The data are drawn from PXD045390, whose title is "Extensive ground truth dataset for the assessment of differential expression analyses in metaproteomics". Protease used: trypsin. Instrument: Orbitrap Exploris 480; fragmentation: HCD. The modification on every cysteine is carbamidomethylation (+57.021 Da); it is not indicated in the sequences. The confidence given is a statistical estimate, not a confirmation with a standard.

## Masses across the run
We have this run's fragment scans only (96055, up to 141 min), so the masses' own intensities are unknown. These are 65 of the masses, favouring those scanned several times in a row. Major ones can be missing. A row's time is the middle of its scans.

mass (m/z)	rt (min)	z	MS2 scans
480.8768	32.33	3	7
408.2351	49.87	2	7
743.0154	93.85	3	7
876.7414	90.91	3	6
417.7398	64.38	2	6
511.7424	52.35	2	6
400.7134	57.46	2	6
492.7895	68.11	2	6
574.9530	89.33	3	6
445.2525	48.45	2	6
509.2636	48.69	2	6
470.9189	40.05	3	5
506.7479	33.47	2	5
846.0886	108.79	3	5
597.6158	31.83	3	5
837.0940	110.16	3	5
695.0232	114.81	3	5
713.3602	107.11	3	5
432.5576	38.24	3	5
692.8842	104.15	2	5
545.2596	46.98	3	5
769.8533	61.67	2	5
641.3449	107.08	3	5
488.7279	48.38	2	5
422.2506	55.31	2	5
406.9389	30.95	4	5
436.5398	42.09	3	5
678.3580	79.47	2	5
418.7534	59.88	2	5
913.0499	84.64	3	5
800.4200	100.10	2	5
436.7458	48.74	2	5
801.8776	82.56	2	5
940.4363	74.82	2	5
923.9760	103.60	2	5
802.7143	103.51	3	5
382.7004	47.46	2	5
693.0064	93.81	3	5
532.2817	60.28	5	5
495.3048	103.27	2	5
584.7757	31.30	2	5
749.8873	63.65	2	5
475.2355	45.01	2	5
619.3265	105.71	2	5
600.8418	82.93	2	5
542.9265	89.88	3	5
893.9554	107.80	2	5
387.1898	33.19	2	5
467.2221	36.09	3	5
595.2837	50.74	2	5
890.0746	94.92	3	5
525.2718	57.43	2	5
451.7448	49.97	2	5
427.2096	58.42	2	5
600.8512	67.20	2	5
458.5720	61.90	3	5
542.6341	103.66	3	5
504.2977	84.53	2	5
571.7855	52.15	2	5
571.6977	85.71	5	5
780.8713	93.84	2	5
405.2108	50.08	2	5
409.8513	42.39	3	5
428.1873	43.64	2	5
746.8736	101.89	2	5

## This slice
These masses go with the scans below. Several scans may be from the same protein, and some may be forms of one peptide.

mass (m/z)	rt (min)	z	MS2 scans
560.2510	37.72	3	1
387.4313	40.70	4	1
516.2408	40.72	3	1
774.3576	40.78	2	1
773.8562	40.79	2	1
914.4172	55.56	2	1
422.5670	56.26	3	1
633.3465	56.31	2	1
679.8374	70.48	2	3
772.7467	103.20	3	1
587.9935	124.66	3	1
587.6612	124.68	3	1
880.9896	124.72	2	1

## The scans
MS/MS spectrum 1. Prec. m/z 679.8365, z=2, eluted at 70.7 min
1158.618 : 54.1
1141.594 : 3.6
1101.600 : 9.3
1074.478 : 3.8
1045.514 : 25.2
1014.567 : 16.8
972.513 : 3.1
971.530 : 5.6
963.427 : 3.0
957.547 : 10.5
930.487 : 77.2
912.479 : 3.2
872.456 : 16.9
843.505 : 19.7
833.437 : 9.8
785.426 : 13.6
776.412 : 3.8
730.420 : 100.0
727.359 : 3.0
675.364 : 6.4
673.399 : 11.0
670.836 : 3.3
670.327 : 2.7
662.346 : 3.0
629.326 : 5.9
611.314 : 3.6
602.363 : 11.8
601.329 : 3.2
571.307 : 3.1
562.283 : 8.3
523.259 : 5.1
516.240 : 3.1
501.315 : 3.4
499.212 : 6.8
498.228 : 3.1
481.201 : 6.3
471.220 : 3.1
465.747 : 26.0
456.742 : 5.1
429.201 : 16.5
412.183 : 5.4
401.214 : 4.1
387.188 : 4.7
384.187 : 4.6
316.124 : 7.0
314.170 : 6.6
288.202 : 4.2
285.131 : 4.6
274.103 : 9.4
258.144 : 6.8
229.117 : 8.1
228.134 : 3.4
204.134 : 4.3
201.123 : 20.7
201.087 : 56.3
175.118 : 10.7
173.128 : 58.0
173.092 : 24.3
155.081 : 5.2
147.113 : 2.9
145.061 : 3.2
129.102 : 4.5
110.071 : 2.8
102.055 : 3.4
Interpretation: AEIDPGTLSEAAGK
Probability: 90%
Protein: IclR family transcriptional regulator (pRL110420, Q1M5W6, Rhizobium johnstonii)
Explained peaks: 930.487 y10, 173.128 internal-LS-28, 201.087 b2, 465.747 y10^2, 1045.514 y11, 173.092 a2, 201.123 internal-LS, 429.201 b4, 833.437 y9, 562.283 y6, 229.117 internal-ID, 258.144 y3-17, 314.170 b3, 675.364 y7, 155.081 internal-PG, 456.742 y10-18^2, 523.259 y11^2, 129.102 y1-18, 204.134 y2, 776.412 y8, 102.055 E immonium, 670.836 precursor-18^2, 912.479 y10-18, 147.113 y1

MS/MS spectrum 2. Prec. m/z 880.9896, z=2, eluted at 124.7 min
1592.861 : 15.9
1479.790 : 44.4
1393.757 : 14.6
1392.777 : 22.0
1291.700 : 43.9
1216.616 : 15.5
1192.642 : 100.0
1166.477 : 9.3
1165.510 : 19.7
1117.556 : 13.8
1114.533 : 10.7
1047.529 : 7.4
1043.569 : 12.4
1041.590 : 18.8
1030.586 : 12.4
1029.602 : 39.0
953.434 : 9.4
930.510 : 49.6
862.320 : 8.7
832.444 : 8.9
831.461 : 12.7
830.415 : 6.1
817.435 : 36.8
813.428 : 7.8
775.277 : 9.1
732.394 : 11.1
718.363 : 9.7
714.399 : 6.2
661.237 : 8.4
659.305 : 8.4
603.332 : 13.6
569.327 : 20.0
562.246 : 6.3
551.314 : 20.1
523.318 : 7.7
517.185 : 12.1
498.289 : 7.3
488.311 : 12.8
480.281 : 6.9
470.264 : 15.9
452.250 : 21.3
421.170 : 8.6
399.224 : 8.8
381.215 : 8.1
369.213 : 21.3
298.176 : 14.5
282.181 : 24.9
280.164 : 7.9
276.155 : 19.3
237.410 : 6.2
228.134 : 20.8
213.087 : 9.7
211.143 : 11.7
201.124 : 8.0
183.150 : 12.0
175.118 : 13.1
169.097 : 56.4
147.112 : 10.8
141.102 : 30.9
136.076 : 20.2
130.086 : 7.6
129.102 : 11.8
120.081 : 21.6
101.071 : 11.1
Interpretation: APLSTVYVIVDDLVEK
Probability: 99%
Protein: IclR family transcriptional regulator (pRL110420, Q1M5W6, Rhizobium johnstonii)
Explained peaks: 1192.642 y10, 169.097 b2, 930.510 y8, 1479.790 y13, 1291.700 y11, 817.435 y7, 141.102 a2, 282.181 b3, 1392.777 y12, 452.250 b5-18, 369.213 b4, 136.076 Y immonium, 551.314 b6-18, 569.327 b6, 276.155 y2, 470.264 b5, 1592.861 y14, 298.176 internal-PLS, 603.332 y5, 488.311 y4, 831.461 b8, 183.150 internal-PL-28, 129.102 y1-18, 211.143 internal-PL, 732.394 b7, 147.112 y1, 718.363 y6, 399.224 internal-PLST, 201.124 internal-LS, 280.164 internal-PLS-18, 130.086 y1-17, 498.289 internal-PLSTV

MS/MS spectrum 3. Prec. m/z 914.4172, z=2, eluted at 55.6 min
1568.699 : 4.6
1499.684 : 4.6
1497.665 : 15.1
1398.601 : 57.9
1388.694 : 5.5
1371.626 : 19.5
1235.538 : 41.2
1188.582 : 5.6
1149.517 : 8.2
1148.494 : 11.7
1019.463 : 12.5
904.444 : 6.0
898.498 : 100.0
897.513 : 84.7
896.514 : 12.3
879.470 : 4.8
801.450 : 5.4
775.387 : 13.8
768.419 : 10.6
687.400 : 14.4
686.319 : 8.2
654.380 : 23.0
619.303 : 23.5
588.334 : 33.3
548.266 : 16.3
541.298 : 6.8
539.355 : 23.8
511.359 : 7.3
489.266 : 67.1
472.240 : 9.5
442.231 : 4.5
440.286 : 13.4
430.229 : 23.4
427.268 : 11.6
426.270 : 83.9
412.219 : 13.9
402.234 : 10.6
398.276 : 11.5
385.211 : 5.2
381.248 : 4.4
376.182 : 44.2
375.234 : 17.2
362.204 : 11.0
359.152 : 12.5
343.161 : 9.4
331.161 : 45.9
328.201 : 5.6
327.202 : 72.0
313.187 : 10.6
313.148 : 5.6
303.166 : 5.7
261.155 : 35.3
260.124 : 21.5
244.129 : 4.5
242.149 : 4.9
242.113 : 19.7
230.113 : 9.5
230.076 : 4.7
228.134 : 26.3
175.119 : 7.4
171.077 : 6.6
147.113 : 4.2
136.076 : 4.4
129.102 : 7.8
Interpretation: TSAAVYSEDEGVAGETGGK
Probability: 99%
Protein: IclR family transcriptional regulator (pRL110420, Q1M5W6, Rhizobium johnstonii)
Explained peaks: 1398.601 y14, 331.161 b4, 1235.538 y13, 261.155 y3, 228.134 internal-GVA, 619.303 y7, 430.229 b5, 260.124 b3, 242.113 b3-18, 548.266 y6, 1497.665 y15, 412.219 b5-18, 775.387 y9, 359.152 internal-AGET, 1019.463 y11, 1148.494 y12, 362.204 y4, 402.234 a5, 230.113 internal-SAA, 129.102 y1-18, 171.077 b2-18, 904.444 y10, 303.166 a4, 313.148 b4-18, 242.149 internal-AAV, 1568.699 y16, 244.129 y3-17, 136.076 Y immonium, 147.113 y1

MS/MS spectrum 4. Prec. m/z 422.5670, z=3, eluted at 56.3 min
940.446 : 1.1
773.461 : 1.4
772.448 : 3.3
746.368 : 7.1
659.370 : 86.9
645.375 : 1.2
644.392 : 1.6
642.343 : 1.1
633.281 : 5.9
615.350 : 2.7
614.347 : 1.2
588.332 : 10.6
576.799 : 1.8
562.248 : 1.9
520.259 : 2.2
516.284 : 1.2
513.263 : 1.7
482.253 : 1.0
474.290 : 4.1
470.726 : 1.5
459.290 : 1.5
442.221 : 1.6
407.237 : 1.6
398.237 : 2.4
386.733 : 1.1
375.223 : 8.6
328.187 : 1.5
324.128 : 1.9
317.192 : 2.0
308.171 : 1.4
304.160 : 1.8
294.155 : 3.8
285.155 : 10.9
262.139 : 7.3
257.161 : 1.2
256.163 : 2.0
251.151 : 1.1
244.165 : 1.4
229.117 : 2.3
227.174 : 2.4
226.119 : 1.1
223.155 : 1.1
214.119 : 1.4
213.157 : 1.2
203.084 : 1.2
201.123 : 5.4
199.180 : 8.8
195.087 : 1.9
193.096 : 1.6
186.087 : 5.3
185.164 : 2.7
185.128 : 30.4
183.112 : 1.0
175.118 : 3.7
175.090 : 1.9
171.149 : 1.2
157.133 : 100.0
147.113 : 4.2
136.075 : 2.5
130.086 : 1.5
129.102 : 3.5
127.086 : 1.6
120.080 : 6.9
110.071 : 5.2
Interpretation: LLVGHLAEEER
Probability: 90%
Protein: IclR family transcriptional regulator (pRL110420, Q1M5W6, Rhizobium johnstonii)
Explained peaks: 199.180 a2, 746.368 y6, 633.281 y5, 110.071 H immonium, 175.118 y1, 227.174 b2, 520.259 y9^2, 562.248 y4, 304.160 y2, 576.799 y10^2, 470.726 y8^2, 940.446 y8

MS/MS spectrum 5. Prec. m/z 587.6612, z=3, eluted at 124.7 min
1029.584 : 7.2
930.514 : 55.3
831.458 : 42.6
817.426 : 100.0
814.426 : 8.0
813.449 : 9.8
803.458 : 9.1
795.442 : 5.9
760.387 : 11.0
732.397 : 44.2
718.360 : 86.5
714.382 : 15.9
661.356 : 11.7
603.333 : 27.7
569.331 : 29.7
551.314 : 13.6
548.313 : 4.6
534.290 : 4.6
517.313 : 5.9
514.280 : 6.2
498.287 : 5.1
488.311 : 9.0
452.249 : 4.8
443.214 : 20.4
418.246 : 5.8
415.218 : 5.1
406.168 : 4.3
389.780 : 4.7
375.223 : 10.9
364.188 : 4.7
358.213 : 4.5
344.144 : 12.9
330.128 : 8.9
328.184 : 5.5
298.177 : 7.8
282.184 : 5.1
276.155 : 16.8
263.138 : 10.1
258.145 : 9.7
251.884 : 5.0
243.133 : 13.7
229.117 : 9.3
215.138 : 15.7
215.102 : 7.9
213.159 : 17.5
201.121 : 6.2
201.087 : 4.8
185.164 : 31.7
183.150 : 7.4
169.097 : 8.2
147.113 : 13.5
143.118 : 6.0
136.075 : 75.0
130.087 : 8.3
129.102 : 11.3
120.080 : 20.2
The same neutral mass as scan 2, at another charge and at about the same time. Recurring here: scan 2's b8, y1, y2, y4, y5, y6, y7 and y8.
Interpretation: APLSTVYVIVDDLVEK
Probability: 99%
Protein: IclR family transcriptional regulator (pRL110420, Q1M5W6, Rhizobium johnstonii)
Explained peaks: 817.426 y7, 718.360 y6, 136.075 Y immonium, 930.514 y8, 732.397 b7, 831.458 b8, 185.164 internal-VI-28, 569.331 b6, 603.333 y5, 443.214 internal-IVDD, 213.159 internal-VI, 276.155 y2, 714.382 b7-18, 551.314 b6-18, 147.113 y1, 344.144 internal-DDL, 661.356 internal-PLSTVY, 129.102 y1-18, 375.223 y3, 263.138 internal-VY, 813.449 b8-18, 258.145 y2-18, 229.117 internal-DL, 488.311 y4, 330.128 internal-VDD, 130.087 y1-17, 169.097 b2, 215.102 internal-VD, 298.177 internal-PLS, 1029.584 y9, 201.121 internal-LS, 328.184 internal-IVD, 282.184 b3, 452.249 b5-18, 364.188 internal-TVY

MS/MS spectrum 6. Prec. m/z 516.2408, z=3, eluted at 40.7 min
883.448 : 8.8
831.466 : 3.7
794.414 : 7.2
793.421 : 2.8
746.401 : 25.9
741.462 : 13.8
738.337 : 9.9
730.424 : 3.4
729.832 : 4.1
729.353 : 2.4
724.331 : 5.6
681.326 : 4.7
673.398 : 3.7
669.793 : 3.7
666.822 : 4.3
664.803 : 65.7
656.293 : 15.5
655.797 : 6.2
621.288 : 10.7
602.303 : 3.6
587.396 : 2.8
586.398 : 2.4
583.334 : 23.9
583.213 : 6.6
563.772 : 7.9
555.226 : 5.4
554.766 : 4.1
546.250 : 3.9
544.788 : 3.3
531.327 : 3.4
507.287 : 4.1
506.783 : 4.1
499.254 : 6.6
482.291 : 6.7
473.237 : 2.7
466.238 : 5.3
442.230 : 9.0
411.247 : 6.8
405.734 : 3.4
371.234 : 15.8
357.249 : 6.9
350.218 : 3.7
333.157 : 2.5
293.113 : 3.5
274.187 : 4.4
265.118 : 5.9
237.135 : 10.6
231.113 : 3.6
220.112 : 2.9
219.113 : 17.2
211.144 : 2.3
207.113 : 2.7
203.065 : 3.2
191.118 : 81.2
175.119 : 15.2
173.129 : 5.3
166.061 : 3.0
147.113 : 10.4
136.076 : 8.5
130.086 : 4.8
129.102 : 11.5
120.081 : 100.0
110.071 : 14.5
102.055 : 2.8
Interpretation: AFSDENHYTAHVR
Probability: 99%
Protein: IclR family transcriptional regulator (pRL110420, Q1M5W6, Rhizobium johnstonii)
Explained peaks: 120.081 F immonium, 191.118 a2, 664.803 y11^2, 746.401 y6, 583.334 y5, 219.113 b2, 656.293 y11-17^2, 175.119 y1, 110.071 H immonium, 621.288 y10^2, 237.135 internal-HV, 738.337 y12^2, 442.230 y7^2, 883.448 y7, 136.076 Y immonium, 563.772 y9^2, 411.247 y3, 499.254 y8^2, 655.797 y11-18^2, 265.118 internal-YT, 274.187 y2, 729.832 y12-17^2, 554.766 y9-18^2, 203.065 internal-SD, 102.055 E immonium

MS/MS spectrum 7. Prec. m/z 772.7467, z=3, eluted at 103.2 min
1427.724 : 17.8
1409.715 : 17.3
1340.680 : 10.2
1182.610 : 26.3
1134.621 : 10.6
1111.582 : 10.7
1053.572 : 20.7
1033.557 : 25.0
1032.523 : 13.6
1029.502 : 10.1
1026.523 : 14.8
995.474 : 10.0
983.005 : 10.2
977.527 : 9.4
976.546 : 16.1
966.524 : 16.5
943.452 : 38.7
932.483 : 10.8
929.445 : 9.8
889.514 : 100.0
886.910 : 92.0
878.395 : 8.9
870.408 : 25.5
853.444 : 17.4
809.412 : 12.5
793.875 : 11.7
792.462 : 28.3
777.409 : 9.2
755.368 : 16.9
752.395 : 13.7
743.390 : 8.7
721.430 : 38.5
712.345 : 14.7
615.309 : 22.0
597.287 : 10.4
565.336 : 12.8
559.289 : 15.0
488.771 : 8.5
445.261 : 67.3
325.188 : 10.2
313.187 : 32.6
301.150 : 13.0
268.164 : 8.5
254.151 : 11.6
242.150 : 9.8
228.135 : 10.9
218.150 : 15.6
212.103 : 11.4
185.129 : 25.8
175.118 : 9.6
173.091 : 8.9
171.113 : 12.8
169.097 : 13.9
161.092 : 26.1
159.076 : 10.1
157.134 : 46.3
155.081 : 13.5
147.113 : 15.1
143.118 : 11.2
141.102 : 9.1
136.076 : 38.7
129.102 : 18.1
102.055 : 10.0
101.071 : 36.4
Interpretation: ALQVIDHLYETGSPAGVYAIAK
Probability: 99%
Protein: IclR family transcriptional regulator (pRL110420, Q1M5W6, Rhizobium johnstonii)
Explained peaks: 889.514 y9, 445.261 y9^2, 157.134 a2, 136.076 Y immonium, 721.430 y7, 101.071 Q immonium, 313.187 b3, 792.462 y8, 1182.610 b10, 185.129 b2, 1033.557 y11, 1053.572 b9, 129.102 y1-18, 1427.724 b13, 1409.715 b13-18, 976.546 y10, 218.150 y2, 147.113 y1, 559.289 internal-PAGVYA, 169.097 internal-PA, 565.336 y5, 228.135 internal-QV, 1134.621 y12, 1340.680 b12, 325.188 internal-PAGV, 159.076 internal-TG, 102.055 E immonium, 242.150 internal-LQ, 141.102 internal-PA-28, 488.771 y10^2
Likely interfering peptide: VGDPLDPSTQVGAIITPEHLEK, 3+, precursor 772.74. Ions: 597.287 b6, 752.395 y6, 853.444 y7, 966.524 y8

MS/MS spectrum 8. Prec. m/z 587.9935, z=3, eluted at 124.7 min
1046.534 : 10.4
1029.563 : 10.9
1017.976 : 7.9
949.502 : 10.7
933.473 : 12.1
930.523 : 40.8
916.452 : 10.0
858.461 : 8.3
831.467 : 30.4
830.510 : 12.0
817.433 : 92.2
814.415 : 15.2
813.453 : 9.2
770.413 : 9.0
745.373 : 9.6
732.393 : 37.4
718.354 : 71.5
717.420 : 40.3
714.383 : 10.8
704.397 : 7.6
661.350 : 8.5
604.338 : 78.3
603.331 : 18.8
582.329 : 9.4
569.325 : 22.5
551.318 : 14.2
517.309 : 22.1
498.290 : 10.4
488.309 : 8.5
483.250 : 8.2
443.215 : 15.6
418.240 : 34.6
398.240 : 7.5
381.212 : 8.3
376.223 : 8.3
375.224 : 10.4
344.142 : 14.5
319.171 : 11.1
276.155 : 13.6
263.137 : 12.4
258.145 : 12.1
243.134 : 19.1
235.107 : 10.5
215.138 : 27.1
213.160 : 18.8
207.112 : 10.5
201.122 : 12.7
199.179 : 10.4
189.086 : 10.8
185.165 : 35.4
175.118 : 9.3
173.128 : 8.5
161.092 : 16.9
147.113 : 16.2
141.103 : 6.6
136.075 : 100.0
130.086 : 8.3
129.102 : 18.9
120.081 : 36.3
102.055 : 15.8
Interpretation: APLSTVYVIVDDLVEK via the M+1 peak
Probability: 99%
Protein: IclR family transcriptional regulator (pRL110420, Q1M5W6, Rhizobium johnstonii)
Explained peaks: 136.075 Y immonium, 817.433 y7, 604.338 y5 13C, 718.354 y6, 930.523 y8, 732.393 b7, 185.165 internal-VI-28, 831.467 b8, 569.325 b6, 129.102 y1-18, 213.160 internal-VI, 603.331 y5, 161.092 internal-ST-28, 147.113 y1, 102.055 E immonium, 443.215 internal-IVDD, 344.142 internal-DDL, 551.318 b6-18, 276.155 y2, 201.122 internal-LS, 263.137 internal-VY, 258.145 y2-18, 1029.563 y9, 714.383 b7-18, 189.086 internal-ST, 375.224 y3, 498.290 internal-PLSTV, 813.453 b8-18, 173.128 internal-LS-28, 488.309 y4, 376.223 internal-YVI, 130.086 y1-17, 704.397 a7, 141.103 a2

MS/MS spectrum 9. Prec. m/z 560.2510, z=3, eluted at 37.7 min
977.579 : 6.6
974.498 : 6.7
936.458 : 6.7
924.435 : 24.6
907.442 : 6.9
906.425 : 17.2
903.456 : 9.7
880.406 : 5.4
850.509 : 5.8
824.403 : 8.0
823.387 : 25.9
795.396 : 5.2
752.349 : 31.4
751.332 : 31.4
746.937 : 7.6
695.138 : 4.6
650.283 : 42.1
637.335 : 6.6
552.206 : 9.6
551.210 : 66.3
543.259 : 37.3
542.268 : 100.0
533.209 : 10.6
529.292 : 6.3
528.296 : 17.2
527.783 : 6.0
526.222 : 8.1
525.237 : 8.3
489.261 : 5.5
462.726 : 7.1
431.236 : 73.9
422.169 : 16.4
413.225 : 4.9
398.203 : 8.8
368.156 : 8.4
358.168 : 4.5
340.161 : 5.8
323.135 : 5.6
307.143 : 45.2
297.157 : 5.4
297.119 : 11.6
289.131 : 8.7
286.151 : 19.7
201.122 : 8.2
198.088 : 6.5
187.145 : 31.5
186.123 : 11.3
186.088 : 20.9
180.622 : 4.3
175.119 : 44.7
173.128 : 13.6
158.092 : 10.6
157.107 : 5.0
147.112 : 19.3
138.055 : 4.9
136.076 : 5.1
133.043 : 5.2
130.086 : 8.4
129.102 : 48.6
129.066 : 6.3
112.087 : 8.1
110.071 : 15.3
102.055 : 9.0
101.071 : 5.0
Interpretation: unidentified

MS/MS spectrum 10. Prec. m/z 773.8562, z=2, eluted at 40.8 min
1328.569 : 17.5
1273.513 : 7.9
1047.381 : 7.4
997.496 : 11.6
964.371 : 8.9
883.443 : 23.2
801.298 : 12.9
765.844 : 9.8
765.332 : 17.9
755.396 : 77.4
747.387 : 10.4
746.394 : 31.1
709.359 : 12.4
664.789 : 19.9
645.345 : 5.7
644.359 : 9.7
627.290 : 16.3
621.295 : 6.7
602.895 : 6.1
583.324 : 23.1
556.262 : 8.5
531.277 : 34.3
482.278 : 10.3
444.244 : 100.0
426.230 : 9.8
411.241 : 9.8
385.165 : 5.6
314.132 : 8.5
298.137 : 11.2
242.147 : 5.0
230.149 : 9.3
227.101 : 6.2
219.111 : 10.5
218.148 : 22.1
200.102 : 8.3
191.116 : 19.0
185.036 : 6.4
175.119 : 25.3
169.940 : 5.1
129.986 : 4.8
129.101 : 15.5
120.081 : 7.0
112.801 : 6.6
The same neutral mass as scan 6, at another charge and at about the same time. Shared peaks include scan 6's b2, y1, y3, y5, y6, y7, y10^2 and y11^2.
Interpretation: AFSDENHYTAHVR
Probability: 99%
Protein: IclR family transcriptional regulator (pRL110420, Q1M5W6, Rhizobium johnstonii)
Explained peaks: 746.394 y6, 175.119 y1, 883.443 y7, 583.324 y5, 664.789 y11^2, 191.116 a2, 765.332 precursor-17^2, 1328.569 y11, 801.298 b7, 997.496 y8, 219.111 b2, 482.278 y4, 411.241 y3, 964.371 b8, 1273.513 b11, 120.081 F immonium, 621.295 y10^2

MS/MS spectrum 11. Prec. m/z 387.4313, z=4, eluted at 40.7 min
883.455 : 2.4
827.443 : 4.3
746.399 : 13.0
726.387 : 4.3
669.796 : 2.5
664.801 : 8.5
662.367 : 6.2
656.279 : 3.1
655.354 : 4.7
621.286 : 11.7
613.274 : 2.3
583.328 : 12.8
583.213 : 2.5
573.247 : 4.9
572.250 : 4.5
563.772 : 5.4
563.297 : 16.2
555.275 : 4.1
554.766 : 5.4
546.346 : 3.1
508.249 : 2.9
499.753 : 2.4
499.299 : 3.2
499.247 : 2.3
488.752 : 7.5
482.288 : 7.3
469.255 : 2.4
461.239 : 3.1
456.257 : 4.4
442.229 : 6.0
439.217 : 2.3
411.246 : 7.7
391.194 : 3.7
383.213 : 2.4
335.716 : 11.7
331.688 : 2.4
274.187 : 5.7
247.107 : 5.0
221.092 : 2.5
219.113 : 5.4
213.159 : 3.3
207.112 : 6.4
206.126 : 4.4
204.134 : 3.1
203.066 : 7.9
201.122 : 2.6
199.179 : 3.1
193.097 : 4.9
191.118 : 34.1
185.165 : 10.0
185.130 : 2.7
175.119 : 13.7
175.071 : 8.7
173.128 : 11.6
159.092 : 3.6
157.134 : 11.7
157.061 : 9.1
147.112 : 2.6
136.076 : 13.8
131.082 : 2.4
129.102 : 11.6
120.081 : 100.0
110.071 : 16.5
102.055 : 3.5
The same neutral mass as scan 10, in a different charge state and at about the same time. Shared peaks include scan 10's y1, y3, y4, y5, y6, y7, y10^2 and y11^2.
Interpretation: AFSDENHYTAHVR
Probability: 99%
Protein: IclR family transcriptional regulator (pRL110420, Q1M5W6, Rhizobium johnstonii)
Explained peaks: 120.081 F immonium, 191.118 a2, 110.071 H immonium, 136.076 Y immonium, 175.119 y1, 746.399 y6, 583.328 y5, 621.286 y10^2, 175.071 internal-SD-28, 664.801 y11^2, 203.066 internal-SD, 411.246 y3, 482.288 y4, 442.229 y7^2, 274.187 y2, 563.772 y9^2, 554.766 y9-18^2, 219.113 b2, 206.126 y3^2, 102.055 E immonium, 499.753 y8^2 13C, 883.455 y7, 499.247 y8^2

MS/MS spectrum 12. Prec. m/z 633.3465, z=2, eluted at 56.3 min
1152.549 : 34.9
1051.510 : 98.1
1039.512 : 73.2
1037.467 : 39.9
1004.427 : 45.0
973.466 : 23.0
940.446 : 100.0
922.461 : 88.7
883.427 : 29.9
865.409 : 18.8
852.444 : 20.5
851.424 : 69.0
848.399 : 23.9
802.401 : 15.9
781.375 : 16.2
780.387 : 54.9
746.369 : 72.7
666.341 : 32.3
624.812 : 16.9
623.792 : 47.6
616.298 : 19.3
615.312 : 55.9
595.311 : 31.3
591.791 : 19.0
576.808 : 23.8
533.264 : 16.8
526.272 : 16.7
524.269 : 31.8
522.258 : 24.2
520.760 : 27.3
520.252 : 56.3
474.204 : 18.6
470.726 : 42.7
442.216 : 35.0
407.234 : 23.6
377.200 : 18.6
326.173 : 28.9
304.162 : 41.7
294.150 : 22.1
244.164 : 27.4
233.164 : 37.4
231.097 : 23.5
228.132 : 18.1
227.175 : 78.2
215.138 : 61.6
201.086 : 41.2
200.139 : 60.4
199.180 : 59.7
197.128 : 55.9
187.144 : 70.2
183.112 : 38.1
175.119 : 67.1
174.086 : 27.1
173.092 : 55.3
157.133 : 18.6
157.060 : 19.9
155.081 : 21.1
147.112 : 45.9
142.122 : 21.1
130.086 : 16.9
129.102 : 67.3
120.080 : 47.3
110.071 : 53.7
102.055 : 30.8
The same neutral mass as scan 4, at another charge and at about the same time. Shared peaks include scan 4's b2, y1, y2, y6, y8, y8^2 and y10^2.
Interpretation: LLVGHLAEEER
Probability: 99%
Protein: IclR family transcriptional regulator (pRL110420, Q1M5W6, Rhizobium johnstonii)
Explained peaks: 940.446 y8, 227.175 b2, 1039.512 y9, 746.369 y6, 175.119 y1, 199.180 a2, 110.071 H immonium, 470.726 y8^2, 304.162 y2, 442.216 y7^2, 102.055 E immonium, 883.427 y7, 576.808 y10^2, 865.409 y7-18
Likely interfering peptide: LTEAANAAFTEK, 2+, precursor 633.32. Ions: 147.112 y1, 215.138 b2, 377.200 y3, 524.269 y4, 595.311 y5, 666.341 y6, 780.387 y7, 851.424 y8, 922.461 y9, 1152.549 y11

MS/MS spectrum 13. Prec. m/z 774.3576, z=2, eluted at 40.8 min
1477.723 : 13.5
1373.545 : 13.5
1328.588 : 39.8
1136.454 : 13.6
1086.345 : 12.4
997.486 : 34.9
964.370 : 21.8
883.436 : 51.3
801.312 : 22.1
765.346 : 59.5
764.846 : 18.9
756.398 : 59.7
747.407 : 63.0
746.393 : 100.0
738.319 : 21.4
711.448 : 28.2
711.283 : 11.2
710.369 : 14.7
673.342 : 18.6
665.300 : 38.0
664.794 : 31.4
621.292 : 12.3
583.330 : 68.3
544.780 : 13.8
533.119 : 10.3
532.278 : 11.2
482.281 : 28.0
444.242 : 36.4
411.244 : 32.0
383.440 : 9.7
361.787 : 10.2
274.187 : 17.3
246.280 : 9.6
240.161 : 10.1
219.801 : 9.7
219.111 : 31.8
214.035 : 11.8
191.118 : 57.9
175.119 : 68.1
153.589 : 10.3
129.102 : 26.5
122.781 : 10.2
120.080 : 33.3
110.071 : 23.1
Interpretation: AFSDENHYTAHVR via the M+1 peak
Probability: 99%
Protein: IclR family transcriptional regulator (pRL110420, Q1M5W6, Rhizobium johnstonii)
Explained peaks: 746.393 y6, 583.330 y5, 175.119 y1, 765.346 precursor-17^2, 191.118 a2, 883.436 y7, 1328.588 y11, 665.300 y11^2 13C, 997.486 y8, 120.080 F immonium, 411.244 y3, 219.111 b2, 664.794 y11^2, 482.281 y4, 110.071 H immonium, 801.312 b7, 964.370 b8, 738.319 y12^2, 764.846 precursor-18^2, 274.187 y2, 1136.454 b10, 621.292 y10^2

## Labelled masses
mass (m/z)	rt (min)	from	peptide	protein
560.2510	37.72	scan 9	unlabelled	-
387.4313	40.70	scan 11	AFSDENHYTAHVR	IclR family transcriptional regulator (Q1M5W6)
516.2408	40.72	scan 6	AFSDENHYTAHVR	IclR family transcriptional regulator (Q1M5W6)
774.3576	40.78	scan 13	AFSDENHYTAHVR via the M+1 peak	IclR family transcriptional regulator (Q1M5W6)
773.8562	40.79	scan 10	AFSDENHYTAHVR	IclR family transcriptional regulator (Q1M5W6)
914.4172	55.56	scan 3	TSAAVYSEDEGVAGETGGK	IclR family transcriptional regulator (Q1M5W6)
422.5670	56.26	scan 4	LLVGHLAEEER	IclR family transcriptional regulator (Q1M5W6)
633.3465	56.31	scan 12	LLVGHLAEEER	IclR family transcriptional regulator (Q1M5W6)
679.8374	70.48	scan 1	AEIDPGTLSEAAGK	IclR family transcriptional regulator (Q1M5W6)
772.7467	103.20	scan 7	ALQVIDHLYETGSPAGVYAIAK	IclR family transcriptional regulator (Q1M5W6)
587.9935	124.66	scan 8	APLSTVYVIVDDLVEK via the M+1 peak	IclR family transcriptional regulator (Q1M5W6)
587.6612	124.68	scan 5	APLSTVYVIVDDLVEK	IclR family transcriptional regulator (Q1M5W6)
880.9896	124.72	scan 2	APLSTVYVIVDDLVEK	IclR family transcriptional regulator (Q1M5W6)

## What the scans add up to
- Scans 1, 2, 3, 4, 5, 6, 7, 8, 10, 11, 12 and 13: 6 peptides of IclR family transcriptional regulator (pRL110420, Q1M5W6, Rhizobium johnstonii). These scans cover residues 7-25, 38-59, 63-78, 169-179, 195-208 and 252-264 of its 279 residues.